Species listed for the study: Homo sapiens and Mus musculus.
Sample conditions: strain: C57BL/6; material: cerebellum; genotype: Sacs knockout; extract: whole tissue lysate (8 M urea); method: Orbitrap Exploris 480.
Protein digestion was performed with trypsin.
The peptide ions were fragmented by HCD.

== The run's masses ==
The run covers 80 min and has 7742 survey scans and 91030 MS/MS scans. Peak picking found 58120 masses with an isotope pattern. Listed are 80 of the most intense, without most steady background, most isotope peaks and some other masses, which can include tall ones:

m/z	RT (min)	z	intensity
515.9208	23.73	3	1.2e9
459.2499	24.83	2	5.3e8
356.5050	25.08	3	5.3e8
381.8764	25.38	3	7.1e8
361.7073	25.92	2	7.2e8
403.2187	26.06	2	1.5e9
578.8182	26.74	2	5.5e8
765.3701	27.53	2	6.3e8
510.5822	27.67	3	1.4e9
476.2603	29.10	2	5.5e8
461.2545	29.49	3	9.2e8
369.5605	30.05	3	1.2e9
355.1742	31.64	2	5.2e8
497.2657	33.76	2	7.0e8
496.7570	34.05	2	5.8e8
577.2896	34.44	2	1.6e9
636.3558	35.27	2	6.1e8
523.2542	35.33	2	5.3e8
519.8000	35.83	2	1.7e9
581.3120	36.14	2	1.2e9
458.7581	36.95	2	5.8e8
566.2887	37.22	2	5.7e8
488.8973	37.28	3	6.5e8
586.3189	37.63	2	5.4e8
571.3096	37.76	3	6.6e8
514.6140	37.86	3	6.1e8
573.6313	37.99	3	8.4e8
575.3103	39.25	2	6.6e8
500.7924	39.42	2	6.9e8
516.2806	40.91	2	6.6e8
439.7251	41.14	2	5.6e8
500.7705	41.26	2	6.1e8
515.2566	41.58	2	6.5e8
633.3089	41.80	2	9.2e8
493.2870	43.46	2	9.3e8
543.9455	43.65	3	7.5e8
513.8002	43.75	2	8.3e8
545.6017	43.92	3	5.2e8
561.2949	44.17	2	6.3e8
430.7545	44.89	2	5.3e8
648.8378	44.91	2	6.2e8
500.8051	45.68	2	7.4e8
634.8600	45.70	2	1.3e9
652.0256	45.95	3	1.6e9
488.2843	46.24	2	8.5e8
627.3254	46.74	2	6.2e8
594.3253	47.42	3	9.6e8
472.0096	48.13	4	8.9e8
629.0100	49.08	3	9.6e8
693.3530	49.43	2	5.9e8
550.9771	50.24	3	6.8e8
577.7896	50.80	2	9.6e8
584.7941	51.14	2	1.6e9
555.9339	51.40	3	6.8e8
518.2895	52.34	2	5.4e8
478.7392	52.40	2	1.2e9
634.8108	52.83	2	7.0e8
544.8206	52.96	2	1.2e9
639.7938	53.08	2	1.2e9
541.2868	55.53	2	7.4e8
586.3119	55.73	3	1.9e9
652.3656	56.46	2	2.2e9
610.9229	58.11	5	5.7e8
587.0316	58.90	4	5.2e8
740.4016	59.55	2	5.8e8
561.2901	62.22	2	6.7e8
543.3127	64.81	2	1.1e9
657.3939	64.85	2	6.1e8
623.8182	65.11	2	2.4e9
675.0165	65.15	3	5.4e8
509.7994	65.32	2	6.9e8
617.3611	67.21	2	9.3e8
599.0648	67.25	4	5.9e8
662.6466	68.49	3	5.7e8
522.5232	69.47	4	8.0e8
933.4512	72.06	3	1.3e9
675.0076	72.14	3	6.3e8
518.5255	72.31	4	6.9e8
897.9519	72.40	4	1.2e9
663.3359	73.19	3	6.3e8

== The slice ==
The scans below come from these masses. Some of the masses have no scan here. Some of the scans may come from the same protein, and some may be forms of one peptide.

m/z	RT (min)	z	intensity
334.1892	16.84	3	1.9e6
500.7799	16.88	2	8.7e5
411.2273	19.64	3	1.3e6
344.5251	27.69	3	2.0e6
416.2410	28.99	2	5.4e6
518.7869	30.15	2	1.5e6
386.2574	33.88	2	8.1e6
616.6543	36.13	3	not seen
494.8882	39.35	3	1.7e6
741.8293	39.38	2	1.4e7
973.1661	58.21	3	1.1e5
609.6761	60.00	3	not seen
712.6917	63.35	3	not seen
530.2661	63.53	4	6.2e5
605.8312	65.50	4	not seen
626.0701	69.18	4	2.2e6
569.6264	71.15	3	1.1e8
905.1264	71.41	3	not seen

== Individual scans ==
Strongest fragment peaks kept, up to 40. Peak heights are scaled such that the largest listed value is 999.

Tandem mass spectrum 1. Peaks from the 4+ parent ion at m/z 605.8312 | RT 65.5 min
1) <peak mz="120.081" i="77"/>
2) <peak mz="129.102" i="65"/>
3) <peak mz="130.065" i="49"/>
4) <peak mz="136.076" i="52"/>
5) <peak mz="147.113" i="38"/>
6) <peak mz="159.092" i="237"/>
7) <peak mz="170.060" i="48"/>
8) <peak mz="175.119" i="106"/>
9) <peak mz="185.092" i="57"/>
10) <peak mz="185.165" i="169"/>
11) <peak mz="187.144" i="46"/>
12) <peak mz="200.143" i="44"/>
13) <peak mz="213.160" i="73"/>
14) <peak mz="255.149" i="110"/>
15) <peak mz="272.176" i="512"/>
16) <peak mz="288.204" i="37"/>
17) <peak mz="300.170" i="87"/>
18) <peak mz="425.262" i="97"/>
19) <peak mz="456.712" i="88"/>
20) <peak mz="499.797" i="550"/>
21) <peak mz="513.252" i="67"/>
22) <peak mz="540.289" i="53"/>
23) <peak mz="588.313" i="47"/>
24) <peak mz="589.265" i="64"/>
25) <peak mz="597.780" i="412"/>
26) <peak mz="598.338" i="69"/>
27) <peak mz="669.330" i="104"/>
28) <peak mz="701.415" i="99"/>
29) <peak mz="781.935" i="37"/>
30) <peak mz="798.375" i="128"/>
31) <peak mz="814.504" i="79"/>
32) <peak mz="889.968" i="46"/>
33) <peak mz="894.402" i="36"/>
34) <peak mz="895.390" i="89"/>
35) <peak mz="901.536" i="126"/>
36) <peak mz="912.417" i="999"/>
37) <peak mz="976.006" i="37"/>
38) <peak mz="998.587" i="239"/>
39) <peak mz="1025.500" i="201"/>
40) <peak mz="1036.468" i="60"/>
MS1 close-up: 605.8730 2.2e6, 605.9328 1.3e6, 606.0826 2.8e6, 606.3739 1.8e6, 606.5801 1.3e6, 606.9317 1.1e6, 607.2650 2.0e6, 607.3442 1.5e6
Fragment annotation:
| m/z | ion |
|---|---|
| 120.081 | imm. F |
| 159.092 | imm. W |
| 175.119 | y1 |
| 781.935 | y13^2 |
| 889.968 | y15^2 |
| 976.006 | y17^2 |
Top candidate: AATIIATSEGSLWGLDRVTFRR (low)
Probably co-isolated: VLPSIVNEVLK, 2+, precursor 605.87. Ions: y1 147.113, b2 213.160, y6 701.415, y7 814.504, y8 901.536, y9 998.587

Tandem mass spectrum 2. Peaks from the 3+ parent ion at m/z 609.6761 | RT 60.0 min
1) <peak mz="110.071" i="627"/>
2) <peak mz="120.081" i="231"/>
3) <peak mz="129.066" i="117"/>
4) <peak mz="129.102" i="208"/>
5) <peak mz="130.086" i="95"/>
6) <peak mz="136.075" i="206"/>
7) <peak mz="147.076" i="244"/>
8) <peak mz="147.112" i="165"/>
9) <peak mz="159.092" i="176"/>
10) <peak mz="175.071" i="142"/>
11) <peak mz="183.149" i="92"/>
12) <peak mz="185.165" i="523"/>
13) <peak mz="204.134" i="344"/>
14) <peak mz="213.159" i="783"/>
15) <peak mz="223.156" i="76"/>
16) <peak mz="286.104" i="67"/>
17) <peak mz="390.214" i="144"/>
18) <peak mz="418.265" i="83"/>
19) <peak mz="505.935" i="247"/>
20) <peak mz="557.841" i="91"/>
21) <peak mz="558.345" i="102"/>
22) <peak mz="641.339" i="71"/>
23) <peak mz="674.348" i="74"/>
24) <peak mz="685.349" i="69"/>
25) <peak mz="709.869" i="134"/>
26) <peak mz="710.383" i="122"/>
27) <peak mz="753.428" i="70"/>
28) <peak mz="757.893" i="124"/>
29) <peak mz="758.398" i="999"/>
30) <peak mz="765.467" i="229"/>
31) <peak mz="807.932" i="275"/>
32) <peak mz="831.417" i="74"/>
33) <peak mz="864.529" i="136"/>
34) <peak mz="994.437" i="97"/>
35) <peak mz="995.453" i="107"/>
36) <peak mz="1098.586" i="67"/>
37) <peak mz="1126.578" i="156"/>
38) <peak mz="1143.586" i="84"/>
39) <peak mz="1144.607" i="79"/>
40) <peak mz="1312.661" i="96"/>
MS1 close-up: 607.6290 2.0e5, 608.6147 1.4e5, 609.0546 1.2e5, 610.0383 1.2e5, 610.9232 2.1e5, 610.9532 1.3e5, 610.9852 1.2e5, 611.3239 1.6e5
Fragment annotation:
| m/z | ion |
|---|---|
| 129.102 | y1-18 |
| 130.086 | y1-17 |
| 147.076 | SS-28 internal |
| 147.112 | y1 |
| 159.092 | imm. W |
| 175.071 | SS internal |
| 185.165 | a2 |
| 204.134 | y2 |
| 213.159 | b2 |
| 390.214 | y3 |
| 505.935 | y14^3 |
| 674.348 | y12^2 |
| 709.869 | y13^2 |
| 758.398 | y14^2 |
| 807.932 | y15^2 |
Top candidate: VLVPATDRNALSSLWGK (fairly high)

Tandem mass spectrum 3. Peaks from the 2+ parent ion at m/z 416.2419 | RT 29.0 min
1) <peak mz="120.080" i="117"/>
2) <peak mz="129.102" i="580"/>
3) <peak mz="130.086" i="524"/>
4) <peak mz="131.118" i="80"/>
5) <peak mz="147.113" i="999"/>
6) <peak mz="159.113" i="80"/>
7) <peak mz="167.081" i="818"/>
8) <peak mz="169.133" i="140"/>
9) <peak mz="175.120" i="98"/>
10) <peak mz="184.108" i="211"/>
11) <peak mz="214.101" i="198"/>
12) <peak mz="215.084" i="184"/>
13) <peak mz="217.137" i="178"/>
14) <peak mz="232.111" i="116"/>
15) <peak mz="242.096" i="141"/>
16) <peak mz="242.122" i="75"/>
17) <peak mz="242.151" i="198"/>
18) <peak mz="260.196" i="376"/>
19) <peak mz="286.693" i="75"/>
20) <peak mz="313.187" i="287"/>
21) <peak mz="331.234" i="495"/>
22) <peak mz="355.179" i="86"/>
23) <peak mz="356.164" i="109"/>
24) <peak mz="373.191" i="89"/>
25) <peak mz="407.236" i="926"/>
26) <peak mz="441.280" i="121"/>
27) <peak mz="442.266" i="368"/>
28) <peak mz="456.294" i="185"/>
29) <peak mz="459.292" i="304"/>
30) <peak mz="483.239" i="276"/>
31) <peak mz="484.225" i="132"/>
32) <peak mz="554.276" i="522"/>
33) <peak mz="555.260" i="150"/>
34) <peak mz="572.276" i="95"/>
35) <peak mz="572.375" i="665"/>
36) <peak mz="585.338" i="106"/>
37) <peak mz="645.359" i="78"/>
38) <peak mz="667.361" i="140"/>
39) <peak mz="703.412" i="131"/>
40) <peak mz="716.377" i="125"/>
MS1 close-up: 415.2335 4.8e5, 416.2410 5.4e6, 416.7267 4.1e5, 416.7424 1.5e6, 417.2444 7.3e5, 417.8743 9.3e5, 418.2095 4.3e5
Fragment annotation:
| m/z | ion |
|---|---|
| 129.102 | y1-18 |
| 130.086 | y1-17 |
| 147.113 | y1 |
| 232.111 | a2 |
| 242.096 | b2-18 |
| 242.151 | LQ internal |
| 260.196 | y2 |
| 286.693 | y5^2 |
| 313.187 | LQA internal |
| 331.234 | y3 |
| 355.179 | b3-18 |
| 356.164 | b3-17 |
| 373.191 | b3 |
| 407.236 | precursor-18^2 |
| 441.280 | y4-18 |
| 442.266 | y4-17 |
| 459.292 | y4 |
| 483.239 | b4-18 |
| 484.225 | b4-17 |
| 554.276 | b5-18 |
| 555.260 | b5-17 |
| 572.375 | y5 |
| 667.361 | b6-18 |
| 703.412 | y6 |
Top candidate: QMLQALK (high)

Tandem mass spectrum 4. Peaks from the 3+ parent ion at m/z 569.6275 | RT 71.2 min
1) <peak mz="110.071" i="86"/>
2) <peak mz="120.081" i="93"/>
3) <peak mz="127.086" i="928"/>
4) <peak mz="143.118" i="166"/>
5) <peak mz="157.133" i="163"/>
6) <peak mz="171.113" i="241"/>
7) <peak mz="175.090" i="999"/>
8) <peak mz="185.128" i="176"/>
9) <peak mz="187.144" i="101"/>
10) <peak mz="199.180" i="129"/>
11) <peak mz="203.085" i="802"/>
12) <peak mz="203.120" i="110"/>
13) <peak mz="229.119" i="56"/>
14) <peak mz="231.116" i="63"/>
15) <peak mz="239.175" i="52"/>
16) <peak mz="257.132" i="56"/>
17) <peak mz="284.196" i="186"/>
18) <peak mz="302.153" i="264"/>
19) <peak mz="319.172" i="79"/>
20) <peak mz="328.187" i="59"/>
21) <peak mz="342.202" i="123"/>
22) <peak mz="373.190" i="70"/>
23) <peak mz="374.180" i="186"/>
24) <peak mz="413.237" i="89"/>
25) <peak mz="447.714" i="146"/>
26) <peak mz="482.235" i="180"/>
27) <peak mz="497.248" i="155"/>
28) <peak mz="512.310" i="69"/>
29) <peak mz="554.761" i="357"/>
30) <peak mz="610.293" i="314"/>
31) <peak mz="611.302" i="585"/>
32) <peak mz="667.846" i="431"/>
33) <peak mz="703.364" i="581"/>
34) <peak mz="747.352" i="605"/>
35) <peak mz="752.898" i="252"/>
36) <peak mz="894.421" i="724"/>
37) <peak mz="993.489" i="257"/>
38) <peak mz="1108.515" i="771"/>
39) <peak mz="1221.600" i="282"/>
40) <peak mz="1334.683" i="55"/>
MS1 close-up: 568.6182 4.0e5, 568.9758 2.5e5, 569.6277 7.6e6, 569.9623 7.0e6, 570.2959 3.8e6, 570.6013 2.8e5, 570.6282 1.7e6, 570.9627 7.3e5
Fragment annotation:
| m/z | ion |
|---|---|
| 110.071 | imm. H |
| 120.081 | imm. F |
| 143.118 | VA-28 internal |
| 157.133 | AL-28 internal |
| 171.113 | VA internal |
| 175.090 | a2 |
| 185.128 | AL internal |
| 203.085 | b2 |
| 203.120 | MV-28 internal |
| 229.119 | ID internal |
| 231.116 | MV internal |
| 284.196 | VAL internal |
| 302.153 | b3 |
| 319.172 | y3 |
| 328.187 | IDV internal |
| 342.202 | LID internal |
| 373.190 | b4 |
| 374.180 | y6^2 |
| 413.237 | ALID internal |
| 447.714 | y7^2 |
| 482.235 | y4 |
| 497.248 | y8^2 |
| 554.761 | y9^2 |
| 610.293 | y5 |
| 611.302 | y10^2 |
| 667.846 | y11^2 |
| 703.364 | y12^2 |
| 747.352 | y6 |
| 752.898 | y13^2 |
| 894.421 | y7 |
| 993.489 | y8 |
| 1108.515 | y9 |
| 1221.600 | y10 |
| 1334.683 | y11 |
Top candidate: AMVALIDVFHQYSGR (high)

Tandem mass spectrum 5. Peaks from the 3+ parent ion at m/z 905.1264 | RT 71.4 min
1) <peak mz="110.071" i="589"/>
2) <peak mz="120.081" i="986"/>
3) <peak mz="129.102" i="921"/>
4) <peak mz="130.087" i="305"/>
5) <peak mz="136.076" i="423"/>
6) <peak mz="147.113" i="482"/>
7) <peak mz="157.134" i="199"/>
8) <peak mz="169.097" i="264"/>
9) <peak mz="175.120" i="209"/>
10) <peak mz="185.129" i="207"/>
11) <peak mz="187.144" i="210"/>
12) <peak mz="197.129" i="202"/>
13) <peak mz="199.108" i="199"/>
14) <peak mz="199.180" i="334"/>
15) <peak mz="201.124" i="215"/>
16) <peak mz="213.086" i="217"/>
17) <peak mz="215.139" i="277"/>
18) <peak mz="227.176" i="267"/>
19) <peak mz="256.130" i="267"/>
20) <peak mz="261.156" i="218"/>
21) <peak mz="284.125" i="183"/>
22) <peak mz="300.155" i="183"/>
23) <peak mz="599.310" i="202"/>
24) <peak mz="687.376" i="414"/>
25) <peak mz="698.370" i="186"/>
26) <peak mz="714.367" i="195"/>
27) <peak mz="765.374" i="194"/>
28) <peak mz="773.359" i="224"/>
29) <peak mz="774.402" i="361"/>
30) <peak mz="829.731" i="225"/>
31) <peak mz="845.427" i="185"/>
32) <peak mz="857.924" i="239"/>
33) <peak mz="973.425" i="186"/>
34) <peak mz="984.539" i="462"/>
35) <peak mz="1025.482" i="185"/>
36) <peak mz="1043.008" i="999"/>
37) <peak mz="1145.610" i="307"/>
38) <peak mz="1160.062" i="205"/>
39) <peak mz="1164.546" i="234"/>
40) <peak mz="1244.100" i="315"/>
Fragment annotation:
| m/z | ion |
|---|---|
| 120.081 | imm. F |
| 129.102 | y1-18 |
| 130.087 | y1-17 |
| 147.113 | y1 |
| 169.097 | PA internal |
| 199.180 | a2 |
| 201.124 | LS internal |
| 227.176 | b2 |
| 256.130 | PAS internal |
| 284.125 | PGE internal |
| 687.376 | y6 |
| 774.402 | y7 |
| 857.924 | y16^2 |
| 984.539 | y9 |
| 1043.008 | y19^2 |
| 1160.062 | y21^2 |
| 1244.100 | y23^2 |
Top candidate: LLPASFPC(cam)IFGPGEDQPLSPEASRK (fairly high)

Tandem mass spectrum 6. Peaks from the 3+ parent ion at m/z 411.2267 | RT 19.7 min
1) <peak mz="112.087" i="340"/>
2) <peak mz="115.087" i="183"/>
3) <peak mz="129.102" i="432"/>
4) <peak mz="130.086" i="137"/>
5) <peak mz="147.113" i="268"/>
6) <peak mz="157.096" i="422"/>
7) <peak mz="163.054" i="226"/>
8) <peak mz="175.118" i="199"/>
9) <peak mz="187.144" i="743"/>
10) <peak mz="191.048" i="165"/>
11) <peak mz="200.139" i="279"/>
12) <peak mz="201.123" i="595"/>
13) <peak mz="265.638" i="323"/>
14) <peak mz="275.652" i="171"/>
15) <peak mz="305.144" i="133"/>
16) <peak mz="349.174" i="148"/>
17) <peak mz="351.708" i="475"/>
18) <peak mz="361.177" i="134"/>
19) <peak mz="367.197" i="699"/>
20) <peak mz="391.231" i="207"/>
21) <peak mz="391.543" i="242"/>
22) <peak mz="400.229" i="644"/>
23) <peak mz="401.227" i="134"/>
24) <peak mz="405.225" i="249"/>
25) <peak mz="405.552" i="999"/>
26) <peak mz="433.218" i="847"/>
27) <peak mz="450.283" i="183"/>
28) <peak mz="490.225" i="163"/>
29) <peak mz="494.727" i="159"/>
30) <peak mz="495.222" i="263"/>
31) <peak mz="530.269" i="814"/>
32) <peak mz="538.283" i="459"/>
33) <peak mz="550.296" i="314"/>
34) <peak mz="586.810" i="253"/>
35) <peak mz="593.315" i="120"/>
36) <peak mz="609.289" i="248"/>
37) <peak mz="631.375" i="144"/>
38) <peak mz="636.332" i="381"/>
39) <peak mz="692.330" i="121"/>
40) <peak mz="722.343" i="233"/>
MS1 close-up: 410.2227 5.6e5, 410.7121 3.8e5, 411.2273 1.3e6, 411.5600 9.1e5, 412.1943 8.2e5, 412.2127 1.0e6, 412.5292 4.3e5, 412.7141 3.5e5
Fragment annotation:
| m/z | ion |
|---|---|
| 112.087 | imm. R-17 |
| 175.118 | y1 |
| 265.638 | y6^2 |
| 351.708 | b5^2 |
| 391.231 | b6-18^2 |
| 400.229 | b6^2 |
| 405.225 | precursor-18^3 |
| 405.552 | precursor-17^3 |
| 433.218 | b3 |
| 530.269 | y6 |
| 538.283 | y10^2 |
Top candidate: RFELRPGSGGR (high)

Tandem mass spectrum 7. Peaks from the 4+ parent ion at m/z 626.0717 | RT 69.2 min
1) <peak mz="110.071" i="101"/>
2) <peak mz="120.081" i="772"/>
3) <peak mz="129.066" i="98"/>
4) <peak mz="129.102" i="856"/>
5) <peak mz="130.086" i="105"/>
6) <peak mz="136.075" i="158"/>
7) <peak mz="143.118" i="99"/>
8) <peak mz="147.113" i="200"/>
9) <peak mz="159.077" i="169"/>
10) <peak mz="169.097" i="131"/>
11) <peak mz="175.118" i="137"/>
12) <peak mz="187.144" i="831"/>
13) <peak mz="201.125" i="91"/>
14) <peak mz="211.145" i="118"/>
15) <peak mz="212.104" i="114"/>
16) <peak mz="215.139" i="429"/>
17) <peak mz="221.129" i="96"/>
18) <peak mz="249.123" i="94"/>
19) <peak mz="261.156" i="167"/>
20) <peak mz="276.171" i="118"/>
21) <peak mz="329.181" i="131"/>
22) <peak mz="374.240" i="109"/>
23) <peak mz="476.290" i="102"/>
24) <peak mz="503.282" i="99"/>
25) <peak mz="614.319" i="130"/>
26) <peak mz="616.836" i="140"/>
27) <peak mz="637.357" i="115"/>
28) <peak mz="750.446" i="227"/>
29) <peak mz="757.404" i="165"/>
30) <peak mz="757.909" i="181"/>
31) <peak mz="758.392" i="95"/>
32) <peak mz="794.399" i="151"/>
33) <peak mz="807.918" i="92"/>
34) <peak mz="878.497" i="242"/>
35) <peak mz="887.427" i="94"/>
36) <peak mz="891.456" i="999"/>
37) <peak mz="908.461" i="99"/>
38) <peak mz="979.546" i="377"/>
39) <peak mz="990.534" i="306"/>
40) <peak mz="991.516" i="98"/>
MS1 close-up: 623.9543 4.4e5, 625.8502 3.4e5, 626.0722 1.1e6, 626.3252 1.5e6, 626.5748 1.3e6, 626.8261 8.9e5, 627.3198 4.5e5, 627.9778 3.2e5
Fragment annotation:
| m/z | ion |
|---|---|
| 120.081 | imm. F |
| 129.102 | y1-18 |
| 130.086 | y1-17 |
| 136.075 | imm. Y |
| 147.113 | y1 |
| 169.097 | PA internal |
| 187.144 | a2 |
| 212.104 | NP internal |
| 215.139 | b2 |
| 221.129 | TF-28 internal |
| 249.123 | TF internal |
| 261.156 | y3 |
| 276.171 | FK internal |
| 329.181 | b3 |
| 374.240 | y4 |
| 476.290 | TFKV internal |
| 503.282 | y5 |
| 614.319 | y6-17 |
| 757.404 | y13^2 |
| 757.909 | y13^2 isotope |
| 758.392 | b7 |
| 794.399 | y7 |
| 887.427 | b8 |
| 891.456 | y8 |
| 990.534 | y9 |
Top candidate: TLNPAFNETFTFKVPYQELGGK (high)

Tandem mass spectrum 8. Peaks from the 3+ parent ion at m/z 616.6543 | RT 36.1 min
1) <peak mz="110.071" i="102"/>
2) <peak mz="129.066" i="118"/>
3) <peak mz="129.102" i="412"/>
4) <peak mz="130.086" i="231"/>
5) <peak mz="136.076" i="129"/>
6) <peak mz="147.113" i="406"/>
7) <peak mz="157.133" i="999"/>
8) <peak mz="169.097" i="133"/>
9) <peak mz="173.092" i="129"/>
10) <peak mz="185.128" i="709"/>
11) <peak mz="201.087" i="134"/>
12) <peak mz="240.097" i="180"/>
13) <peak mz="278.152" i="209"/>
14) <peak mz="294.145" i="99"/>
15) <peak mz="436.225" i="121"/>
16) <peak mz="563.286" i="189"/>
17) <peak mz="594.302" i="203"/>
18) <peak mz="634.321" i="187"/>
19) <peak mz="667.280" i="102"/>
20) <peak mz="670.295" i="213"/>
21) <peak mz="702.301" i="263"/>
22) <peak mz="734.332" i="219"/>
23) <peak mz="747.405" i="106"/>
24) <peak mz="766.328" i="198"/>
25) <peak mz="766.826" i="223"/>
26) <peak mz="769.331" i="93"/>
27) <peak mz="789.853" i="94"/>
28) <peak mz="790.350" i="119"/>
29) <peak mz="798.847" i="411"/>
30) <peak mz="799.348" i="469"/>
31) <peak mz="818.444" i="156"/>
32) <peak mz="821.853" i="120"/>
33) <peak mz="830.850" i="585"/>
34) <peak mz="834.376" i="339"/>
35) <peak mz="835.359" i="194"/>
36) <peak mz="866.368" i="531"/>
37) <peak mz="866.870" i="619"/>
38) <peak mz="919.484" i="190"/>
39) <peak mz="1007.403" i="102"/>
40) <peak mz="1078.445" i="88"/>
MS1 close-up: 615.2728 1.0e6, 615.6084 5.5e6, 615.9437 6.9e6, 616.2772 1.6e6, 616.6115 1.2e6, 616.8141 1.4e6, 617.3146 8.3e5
Fragment annotation: none made
Top candidate: unassigned

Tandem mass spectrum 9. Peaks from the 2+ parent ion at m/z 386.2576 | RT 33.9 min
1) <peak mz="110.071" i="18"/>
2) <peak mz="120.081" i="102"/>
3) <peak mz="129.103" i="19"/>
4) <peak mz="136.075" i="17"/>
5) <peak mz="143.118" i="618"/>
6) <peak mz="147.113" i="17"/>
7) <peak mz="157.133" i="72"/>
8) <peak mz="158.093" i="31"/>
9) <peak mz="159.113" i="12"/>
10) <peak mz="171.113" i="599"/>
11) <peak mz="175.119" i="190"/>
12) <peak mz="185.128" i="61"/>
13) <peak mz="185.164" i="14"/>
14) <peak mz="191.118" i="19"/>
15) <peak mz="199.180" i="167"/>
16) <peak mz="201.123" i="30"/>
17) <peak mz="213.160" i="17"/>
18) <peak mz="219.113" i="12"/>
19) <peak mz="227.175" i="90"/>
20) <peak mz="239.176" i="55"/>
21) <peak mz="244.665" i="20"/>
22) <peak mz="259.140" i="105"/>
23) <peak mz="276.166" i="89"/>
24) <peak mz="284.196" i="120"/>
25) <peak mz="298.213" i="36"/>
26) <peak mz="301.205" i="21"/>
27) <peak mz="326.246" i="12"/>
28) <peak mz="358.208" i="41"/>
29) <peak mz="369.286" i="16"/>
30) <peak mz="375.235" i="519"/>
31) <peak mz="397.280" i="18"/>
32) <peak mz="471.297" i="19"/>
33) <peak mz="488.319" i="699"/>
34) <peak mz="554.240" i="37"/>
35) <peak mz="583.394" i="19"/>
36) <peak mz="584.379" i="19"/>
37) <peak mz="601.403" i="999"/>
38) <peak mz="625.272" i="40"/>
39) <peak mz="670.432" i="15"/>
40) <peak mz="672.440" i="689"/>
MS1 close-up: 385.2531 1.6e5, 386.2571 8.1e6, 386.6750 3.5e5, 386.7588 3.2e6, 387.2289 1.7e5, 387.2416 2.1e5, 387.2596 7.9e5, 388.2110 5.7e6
Fragment annotation:
| m/z | ion |
|---|---|
| 143.118 | a2 |
| 157.133 | AL-28 internal |
| 158.093 | y1-17 |
| 171.113 | b2 |
| 175.119 | y1 |
| 185.128 | AL internal |
| 185.164 | LV-28 internal |
| 199.180 | LL-28 internal |
| 201.123 | VT internal |
| 213.160 | LV internal |
| 227.175 | LL internal |
| 244.665 | y4^2 |
| 259.140 | y2-17 |
| 276.166 | y2 |
| 284.196 | b3 |
| 298.213 | ALL internal |
| 301.205 | y5^2 |
| 326.246 | LLV internal |
| 358.208 | y3-17 |
| 369.286 | a4 |
| 375.235 | y3 |
| 397.280 | b4 |
| 471.297 | y4-17 |
| 488.319 | y4 |
| 583.394 | y5-18 |
| 584.379 | y5-17 |
| 601.403 | y5 |
| 672.440 | y6 |
Top candidate: VALLVTR (high)

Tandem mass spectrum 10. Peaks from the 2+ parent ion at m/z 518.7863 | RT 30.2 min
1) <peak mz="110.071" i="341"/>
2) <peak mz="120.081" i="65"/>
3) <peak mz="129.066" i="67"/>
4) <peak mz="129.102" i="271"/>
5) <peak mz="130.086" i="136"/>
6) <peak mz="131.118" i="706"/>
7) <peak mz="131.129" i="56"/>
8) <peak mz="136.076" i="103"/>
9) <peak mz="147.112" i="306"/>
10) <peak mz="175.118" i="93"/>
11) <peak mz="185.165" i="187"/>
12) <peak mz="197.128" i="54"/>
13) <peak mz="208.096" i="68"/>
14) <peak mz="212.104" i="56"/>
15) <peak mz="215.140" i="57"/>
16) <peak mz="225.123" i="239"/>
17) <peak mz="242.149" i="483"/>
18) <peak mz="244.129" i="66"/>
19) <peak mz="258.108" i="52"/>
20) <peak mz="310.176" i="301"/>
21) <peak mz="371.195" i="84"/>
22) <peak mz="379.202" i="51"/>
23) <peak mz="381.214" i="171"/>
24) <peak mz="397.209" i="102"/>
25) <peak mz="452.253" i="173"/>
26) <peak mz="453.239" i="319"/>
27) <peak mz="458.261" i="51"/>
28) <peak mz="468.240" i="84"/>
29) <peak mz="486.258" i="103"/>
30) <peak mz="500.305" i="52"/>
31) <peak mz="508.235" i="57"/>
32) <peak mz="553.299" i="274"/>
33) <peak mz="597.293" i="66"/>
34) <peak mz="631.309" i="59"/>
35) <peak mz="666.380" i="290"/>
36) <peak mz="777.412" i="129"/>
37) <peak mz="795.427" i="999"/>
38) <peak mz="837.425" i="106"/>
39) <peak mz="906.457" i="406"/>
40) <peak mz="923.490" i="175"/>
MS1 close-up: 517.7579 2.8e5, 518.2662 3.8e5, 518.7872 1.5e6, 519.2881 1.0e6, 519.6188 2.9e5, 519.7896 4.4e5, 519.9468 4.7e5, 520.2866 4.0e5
Fragment annotation:
| m/z | ion |
|---|---|
| 129.102 | y1-18 |
| 130.086 | y1-17 |
| 136.076 | imm. Y |
| 147.112 | y1 |
| 197.128 | LT-18 internal |
| 215.140 | LT internal |
| 225.123 | b2-17 |
| 242.149 | b2 |
| 244.129 | TAA internal |
| 258.108 | QE internal |
| 310.176 | y2 |
| 371.195 | b3 |
| 381.214 | y3 |
| 452.253 | y4 |
| 453.239 | y8-18^2 |
| 553.299 | y5 |
| 666.380 | y6 |
| 777.412 | y7-18 |
| 795.427 | y7 |
| 906.457 | y8-17 |
| 923.490 | y8 |
Top candidate: LQELTAAYK (high)

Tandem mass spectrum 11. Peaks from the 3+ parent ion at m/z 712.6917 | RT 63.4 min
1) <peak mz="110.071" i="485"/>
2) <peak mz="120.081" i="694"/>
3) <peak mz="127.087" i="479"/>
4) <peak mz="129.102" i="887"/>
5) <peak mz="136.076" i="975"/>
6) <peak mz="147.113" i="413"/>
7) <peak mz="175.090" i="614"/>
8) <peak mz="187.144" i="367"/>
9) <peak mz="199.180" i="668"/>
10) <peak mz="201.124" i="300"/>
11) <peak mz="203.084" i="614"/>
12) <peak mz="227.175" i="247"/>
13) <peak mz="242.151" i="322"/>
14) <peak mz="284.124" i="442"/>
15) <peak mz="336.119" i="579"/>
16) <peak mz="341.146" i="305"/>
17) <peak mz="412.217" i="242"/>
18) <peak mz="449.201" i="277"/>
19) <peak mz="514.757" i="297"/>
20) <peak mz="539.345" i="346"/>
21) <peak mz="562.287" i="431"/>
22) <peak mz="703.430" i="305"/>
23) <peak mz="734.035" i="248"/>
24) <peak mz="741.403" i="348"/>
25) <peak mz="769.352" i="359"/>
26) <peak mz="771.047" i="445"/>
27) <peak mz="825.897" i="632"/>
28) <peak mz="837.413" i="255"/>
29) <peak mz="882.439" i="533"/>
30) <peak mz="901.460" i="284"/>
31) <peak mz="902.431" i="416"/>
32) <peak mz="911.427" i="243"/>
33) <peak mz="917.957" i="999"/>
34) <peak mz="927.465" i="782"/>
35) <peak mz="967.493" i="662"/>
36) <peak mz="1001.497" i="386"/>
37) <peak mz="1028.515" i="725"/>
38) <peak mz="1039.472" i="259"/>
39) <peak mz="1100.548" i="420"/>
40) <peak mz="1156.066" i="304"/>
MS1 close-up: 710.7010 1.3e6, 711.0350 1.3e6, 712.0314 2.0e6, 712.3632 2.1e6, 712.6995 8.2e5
Compared with scan 4, this peptide measures about 429.19 Da heavier. Shared peaks include scan 4's b2. Shifted by that mass, divided by the ion's charge: that scan's y4 to 911.427 (y8 here), y5 to 1039.472 (y9 here), y9^2 to 769.352 (y13^2 here), y10^2 to 825.897 (y14^2 here), y11^2 to 882.439 (y15^2 here).
Fragment annotation:
| m/z | ion |
|---|---|
| 110.071 | imm. H |
| 120.081 | imm. F |
| 129.102 | y1-18 |
| 136.076 | imm. Y |
| 147.113 | y1 |
| 175.090 | a2 |
| 199.180 | LI-28 internal |
| 203.084 | b2 |
| 227.175 | LI internal |
| 769.352 | y13^2 |
| 825.897 | y14^2 |
| 882.439 | y15^2 |
| 911.427 | y8 |
| 917.957 | y16^2 |
| 967.493 | y17^2 |
| 1039.472 | y9 |
Top candidate: AMVALIDVFHQYSGREGDK (fairly high)

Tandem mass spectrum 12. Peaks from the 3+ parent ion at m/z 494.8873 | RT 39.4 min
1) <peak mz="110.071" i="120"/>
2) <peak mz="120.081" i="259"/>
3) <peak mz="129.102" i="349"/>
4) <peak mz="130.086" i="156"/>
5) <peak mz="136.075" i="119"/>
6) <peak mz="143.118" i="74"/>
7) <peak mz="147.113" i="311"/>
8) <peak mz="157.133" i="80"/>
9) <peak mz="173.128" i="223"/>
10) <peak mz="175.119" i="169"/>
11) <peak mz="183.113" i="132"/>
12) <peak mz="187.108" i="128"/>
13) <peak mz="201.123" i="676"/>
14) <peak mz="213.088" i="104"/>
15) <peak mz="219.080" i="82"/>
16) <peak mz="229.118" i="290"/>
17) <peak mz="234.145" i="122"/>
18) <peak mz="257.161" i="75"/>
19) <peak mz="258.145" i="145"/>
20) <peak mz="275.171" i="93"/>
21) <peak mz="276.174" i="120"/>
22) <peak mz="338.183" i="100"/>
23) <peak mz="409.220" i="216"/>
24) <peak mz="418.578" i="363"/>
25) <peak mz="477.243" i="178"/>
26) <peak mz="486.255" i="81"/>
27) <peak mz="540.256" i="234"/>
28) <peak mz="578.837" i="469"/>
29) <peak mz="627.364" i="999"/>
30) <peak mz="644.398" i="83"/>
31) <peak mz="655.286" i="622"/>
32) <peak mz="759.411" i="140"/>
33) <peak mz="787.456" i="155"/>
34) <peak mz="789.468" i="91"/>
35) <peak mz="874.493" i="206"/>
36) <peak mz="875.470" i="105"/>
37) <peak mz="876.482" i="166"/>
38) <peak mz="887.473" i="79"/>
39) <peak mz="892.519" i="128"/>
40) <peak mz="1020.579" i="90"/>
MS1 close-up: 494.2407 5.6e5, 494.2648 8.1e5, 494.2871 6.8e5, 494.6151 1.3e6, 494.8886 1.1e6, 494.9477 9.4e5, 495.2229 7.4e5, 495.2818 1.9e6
Fragment annotation:
| m/z | ion |
|---|---|
| 129.102 | a2 |
| 136.075 | imm. Y |
| 175.119 | y1 |
| 338.183 | y2 |
| 409.220 | y3 |
| 540.256 | y4 |
| 655.286 | y5 |
Top candidate: VGAEDADGIDMAYR (fairly high)

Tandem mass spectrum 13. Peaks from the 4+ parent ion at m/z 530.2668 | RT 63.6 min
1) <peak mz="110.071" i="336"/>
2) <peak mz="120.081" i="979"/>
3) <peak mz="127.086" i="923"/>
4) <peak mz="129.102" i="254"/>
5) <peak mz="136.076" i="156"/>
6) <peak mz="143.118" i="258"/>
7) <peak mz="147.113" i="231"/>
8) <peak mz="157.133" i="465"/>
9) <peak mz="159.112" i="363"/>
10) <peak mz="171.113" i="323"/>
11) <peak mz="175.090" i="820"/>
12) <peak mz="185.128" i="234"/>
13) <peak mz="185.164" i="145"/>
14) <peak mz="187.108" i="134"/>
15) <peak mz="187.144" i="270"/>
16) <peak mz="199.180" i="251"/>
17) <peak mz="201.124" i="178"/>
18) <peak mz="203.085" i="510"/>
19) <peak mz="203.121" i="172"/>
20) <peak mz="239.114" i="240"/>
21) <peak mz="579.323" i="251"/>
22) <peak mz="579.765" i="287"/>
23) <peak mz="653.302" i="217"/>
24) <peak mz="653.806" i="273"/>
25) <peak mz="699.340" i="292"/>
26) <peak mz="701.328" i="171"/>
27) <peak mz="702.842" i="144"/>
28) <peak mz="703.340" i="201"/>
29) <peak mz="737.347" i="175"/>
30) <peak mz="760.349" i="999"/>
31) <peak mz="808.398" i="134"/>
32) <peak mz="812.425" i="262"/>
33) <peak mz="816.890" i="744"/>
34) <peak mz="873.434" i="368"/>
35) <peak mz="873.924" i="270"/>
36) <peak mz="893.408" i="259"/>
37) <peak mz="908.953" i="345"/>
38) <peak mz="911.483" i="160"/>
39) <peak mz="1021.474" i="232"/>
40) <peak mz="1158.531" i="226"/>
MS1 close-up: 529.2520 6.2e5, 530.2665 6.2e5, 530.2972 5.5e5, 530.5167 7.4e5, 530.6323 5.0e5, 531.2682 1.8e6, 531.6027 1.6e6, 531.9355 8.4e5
Fragment annotation:
| m/z | ion |
|---|---|
| 110.071 | imm. H |
| 120.081 | imm. F |
| 129.102 | y1-18 |
| 136.076 | imm. Y |
| 143.118 | VA-28 internal |
| 147.113 | y1 |
| 157.133 | AL-28 internal |
| 171.113 | VA internal |
| 175.090 | a2 |
| 185.128 | AL internal |
| 203.085 | b2 |
| 579.765 | y10^2 |
| 653.302 | y11^2 |
| 653.806 | y11^2 isotope |
| 702.842 | y12^2 |
| 703.340 | y12^2 isotope |
| 760.349 | y13^2 |
| 816.890 | y14^2 |
| 873.434 | y15^2 |
| 893.408 | y8 |
| 908.953 | y16^2 |
| 1021.474 | y9 |
| 1158.531 | y10 |
Top candidate: AMVALIDVFHQYS(-h2o)GREGDK (very low) or AMVALIDVFHQYSGRE(-h2o)GDK (very low) or AMVALIDVFHQYSGREGD(-h2o)K (very low)
Same sequence; the site is what is uncertain.

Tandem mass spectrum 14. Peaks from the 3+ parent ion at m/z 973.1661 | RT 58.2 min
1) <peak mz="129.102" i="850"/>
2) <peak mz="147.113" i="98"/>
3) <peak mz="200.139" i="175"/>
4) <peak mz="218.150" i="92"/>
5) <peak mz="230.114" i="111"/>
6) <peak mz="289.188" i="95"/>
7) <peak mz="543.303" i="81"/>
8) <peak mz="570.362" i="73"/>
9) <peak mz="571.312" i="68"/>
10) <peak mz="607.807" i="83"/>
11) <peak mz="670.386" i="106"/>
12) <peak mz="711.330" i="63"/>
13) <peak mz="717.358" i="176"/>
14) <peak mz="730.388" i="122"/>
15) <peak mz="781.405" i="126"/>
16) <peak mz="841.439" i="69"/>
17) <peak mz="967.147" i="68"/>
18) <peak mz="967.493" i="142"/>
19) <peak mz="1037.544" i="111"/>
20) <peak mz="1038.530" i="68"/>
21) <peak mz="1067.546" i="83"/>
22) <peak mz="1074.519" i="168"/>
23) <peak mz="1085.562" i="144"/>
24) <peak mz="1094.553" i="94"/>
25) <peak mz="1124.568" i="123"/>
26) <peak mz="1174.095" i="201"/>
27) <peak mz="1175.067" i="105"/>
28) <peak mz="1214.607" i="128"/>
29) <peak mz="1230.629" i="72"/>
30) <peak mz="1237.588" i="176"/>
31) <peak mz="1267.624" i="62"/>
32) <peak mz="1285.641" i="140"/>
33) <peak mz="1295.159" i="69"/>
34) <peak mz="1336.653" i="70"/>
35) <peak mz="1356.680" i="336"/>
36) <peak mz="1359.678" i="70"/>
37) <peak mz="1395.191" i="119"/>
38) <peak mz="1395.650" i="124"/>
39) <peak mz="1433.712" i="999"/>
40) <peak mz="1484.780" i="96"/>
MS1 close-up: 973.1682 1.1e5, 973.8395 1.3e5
Fragment annotation:
| m/z | ion |
|---|---|
| 129.102 | y1-18 |
| 147.113 | y1 |
| 200.139 | b2 |
| 218.150 | y2 |
| 230.114 | TQ internal |
| 289.188 | y3 |
| 570.362 | y6 |
| 571.312 | b5 |
| 607.807 | b11^2 |
| 670.386 | b6 |
| 717.358 | y13^2 |
| 730.388 | y7 |
| 781.405 | y14^2 |
| 841.439 | b8 |
| 967.493 | precursor-17^3 |
| 1067.546 | y20^2 |
| 1074.519 | y10 |
| 1085.562 | b10 |
| 1094.553 | b20^2 |
| 1124.568 | y21^2 |
| 1174.095 | y22^2 |
| 1214.607 | b11 |
| 1230.629 | y23^2 |
| 1237.588 | y11 |
| 1267.624 | b12-18 |
| 1285.641 | b12 |
| 1295.159 | y24^2 |
| 1336.653 | y12 |
| 1356.680 | b13 |
| 1359.678 | y25^2 |
| 1395.191 | y26^2 |
| 1433.712 | y13 |
| 1484.780 | b14 |
Top candidate: KAEEIVNGMIEAAKPVYTQDC(cam)PLAAAK (high)

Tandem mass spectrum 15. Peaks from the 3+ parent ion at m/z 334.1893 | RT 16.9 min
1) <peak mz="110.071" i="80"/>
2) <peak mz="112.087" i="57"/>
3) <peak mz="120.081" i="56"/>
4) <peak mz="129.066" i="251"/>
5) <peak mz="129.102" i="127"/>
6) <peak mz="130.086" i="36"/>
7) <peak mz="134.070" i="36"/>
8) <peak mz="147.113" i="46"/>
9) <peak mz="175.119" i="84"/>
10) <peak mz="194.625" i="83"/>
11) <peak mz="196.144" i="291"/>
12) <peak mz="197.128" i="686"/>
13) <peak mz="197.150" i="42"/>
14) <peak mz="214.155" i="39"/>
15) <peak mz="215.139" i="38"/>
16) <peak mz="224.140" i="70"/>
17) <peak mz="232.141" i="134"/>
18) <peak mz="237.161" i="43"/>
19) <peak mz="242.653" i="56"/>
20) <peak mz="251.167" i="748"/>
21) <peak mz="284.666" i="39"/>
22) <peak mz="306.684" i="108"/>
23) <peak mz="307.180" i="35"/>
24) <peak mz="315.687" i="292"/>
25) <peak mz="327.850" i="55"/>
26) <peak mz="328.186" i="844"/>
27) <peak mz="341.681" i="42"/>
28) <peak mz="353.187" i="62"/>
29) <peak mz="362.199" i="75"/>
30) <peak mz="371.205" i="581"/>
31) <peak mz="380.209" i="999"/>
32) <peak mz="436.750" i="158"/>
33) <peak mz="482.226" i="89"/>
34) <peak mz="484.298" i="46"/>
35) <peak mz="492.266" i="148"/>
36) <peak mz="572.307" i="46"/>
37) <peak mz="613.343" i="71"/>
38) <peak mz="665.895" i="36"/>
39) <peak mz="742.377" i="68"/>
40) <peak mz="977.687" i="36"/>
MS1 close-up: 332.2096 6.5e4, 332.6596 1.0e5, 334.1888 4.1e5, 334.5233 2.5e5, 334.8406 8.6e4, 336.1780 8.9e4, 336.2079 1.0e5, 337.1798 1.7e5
Fragment annotation:
| m/z | ion |
|---|---|
| 112.087 | imm. R-17 |
| 175.119 | y1 |
| 194.625 | y3^2 |
| 214.155 | a2 |
| 224.140 | b2-18 |
| 232.141 | y2 |
| 242.653 | y4-17^2 |
| 251.167 | y4^2 |
| 306.684 | y5-18^2 |
| 307.180 | y5-17^2 |
| 315.687 | y5^2 |
| 328.186 | precursor-18^3 |
| 353.187 | b3-18 |
| 371.205 | y6-18^2 |
| 380.209 | y6^2 |
| 436.750 | y7^2 |
| 482.226 | b4-18 |
| 484.298 | y4-17 |
| 613.343 | y5-17 |
| 742.377 | y6-17 |
Top candidate: QIEELRGR (high)

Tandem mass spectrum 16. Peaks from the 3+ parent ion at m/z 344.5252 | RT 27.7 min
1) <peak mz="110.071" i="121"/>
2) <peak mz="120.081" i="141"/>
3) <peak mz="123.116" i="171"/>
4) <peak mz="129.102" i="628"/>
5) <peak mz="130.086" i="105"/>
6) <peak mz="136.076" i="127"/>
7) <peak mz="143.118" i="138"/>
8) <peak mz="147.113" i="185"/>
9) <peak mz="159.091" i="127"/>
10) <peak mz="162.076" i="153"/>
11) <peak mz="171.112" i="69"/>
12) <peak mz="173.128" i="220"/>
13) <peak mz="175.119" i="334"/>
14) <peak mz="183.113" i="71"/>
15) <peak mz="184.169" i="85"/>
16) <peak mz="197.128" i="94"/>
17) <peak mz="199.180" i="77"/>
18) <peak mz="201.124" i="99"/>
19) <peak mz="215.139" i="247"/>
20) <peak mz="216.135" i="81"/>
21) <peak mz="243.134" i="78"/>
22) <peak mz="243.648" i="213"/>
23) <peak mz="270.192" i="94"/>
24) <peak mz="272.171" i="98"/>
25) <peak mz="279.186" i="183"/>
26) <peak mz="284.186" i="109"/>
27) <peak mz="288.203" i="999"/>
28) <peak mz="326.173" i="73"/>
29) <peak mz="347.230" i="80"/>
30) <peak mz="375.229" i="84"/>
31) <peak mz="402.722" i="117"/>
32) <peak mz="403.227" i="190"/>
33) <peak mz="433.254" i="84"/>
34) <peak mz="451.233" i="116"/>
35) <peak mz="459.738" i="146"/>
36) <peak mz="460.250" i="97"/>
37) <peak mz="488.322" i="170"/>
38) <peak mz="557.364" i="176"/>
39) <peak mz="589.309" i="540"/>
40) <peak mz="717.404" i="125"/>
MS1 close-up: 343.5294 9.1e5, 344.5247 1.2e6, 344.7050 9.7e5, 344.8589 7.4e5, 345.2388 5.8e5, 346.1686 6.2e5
Fragment annotation:
| m/z | ion |
|---|---|
| 159.091 | imm. W |
| 175.119 | y1 |
| 270.192 | y2-18 |
| 288.203 | y2 |
| 402.722 | y6^2 |
| 403.227 | y3 |
| 451.233 | y7-17^2 |
| 459.738 | y7^2 |
| 589.309 | y4 |
| 717.404 | y5 |
Top candidate: LNSKWDLR (high)

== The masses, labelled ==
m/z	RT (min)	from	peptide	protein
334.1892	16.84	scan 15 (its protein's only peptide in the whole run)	QIEELRGR	Tmem109 (rests on one peptide)
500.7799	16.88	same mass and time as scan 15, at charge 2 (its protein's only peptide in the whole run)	QIEELRGR	Tmem109 (rests on one peptide)
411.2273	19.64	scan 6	RFELRPGSGGR	Oplah
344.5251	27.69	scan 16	LNSKWDLR	Cct8
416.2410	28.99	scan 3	QMLQALK	Fsd1
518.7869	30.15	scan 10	LQELTAAYK	Pcif1
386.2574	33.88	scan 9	VALLVTR	Oplah
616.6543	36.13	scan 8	not assigned	-
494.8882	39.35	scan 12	VGAEDADGIDMAYR	Aars1
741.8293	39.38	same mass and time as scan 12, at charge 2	VGAEDADGIDMAYR	Aars1
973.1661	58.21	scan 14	KAEEIVNGMIEAAKPVYTQDC(cam)PLAAAK	Aars1
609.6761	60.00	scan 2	VLVPATDRNALSSLWGK	Eif3e
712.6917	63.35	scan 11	AMVALIDVFHQYSGREGDK	S100b
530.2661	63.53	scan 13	AMVALIDVFHQYS(-h2o)GREGDK (site uncertain)	S100b
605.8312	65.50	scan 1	AATIIATSEGSLWGLDRVTFRR (uncertain)	Prkar2a, if the peptide is right
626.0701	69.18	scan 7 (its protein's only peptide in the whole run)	TLNPAFNETFTFKVPYQELGGK	SYT2 (rests on one peptide)
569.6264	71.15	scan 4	AMVALIDVFHQYSGR	S100b
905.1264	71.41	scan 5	LLPASFPC(cam)IFGPGEDQPLSPEASRK	Oplah

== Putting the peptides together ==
- Scans 4, 11 and 13: 2 peptides of Protein S100-B (S100b, P50114). These scans cover residues 7-25 of its 92 residues.
- Scans 5, 6 and 9: 3 peptides of 5-oxoprolinase (Oplah, Q8K010). These scans cover residues 96-102, 401-425 and 1161-1171 of its 1288 residues.
- Scans 12 and 14: 2 peptides of Alanine--tRNA ligase, cytoplasmic (Aars1, Q8BGQ7). These scans cover residues 283-296 and 651-677 of its 968 residues.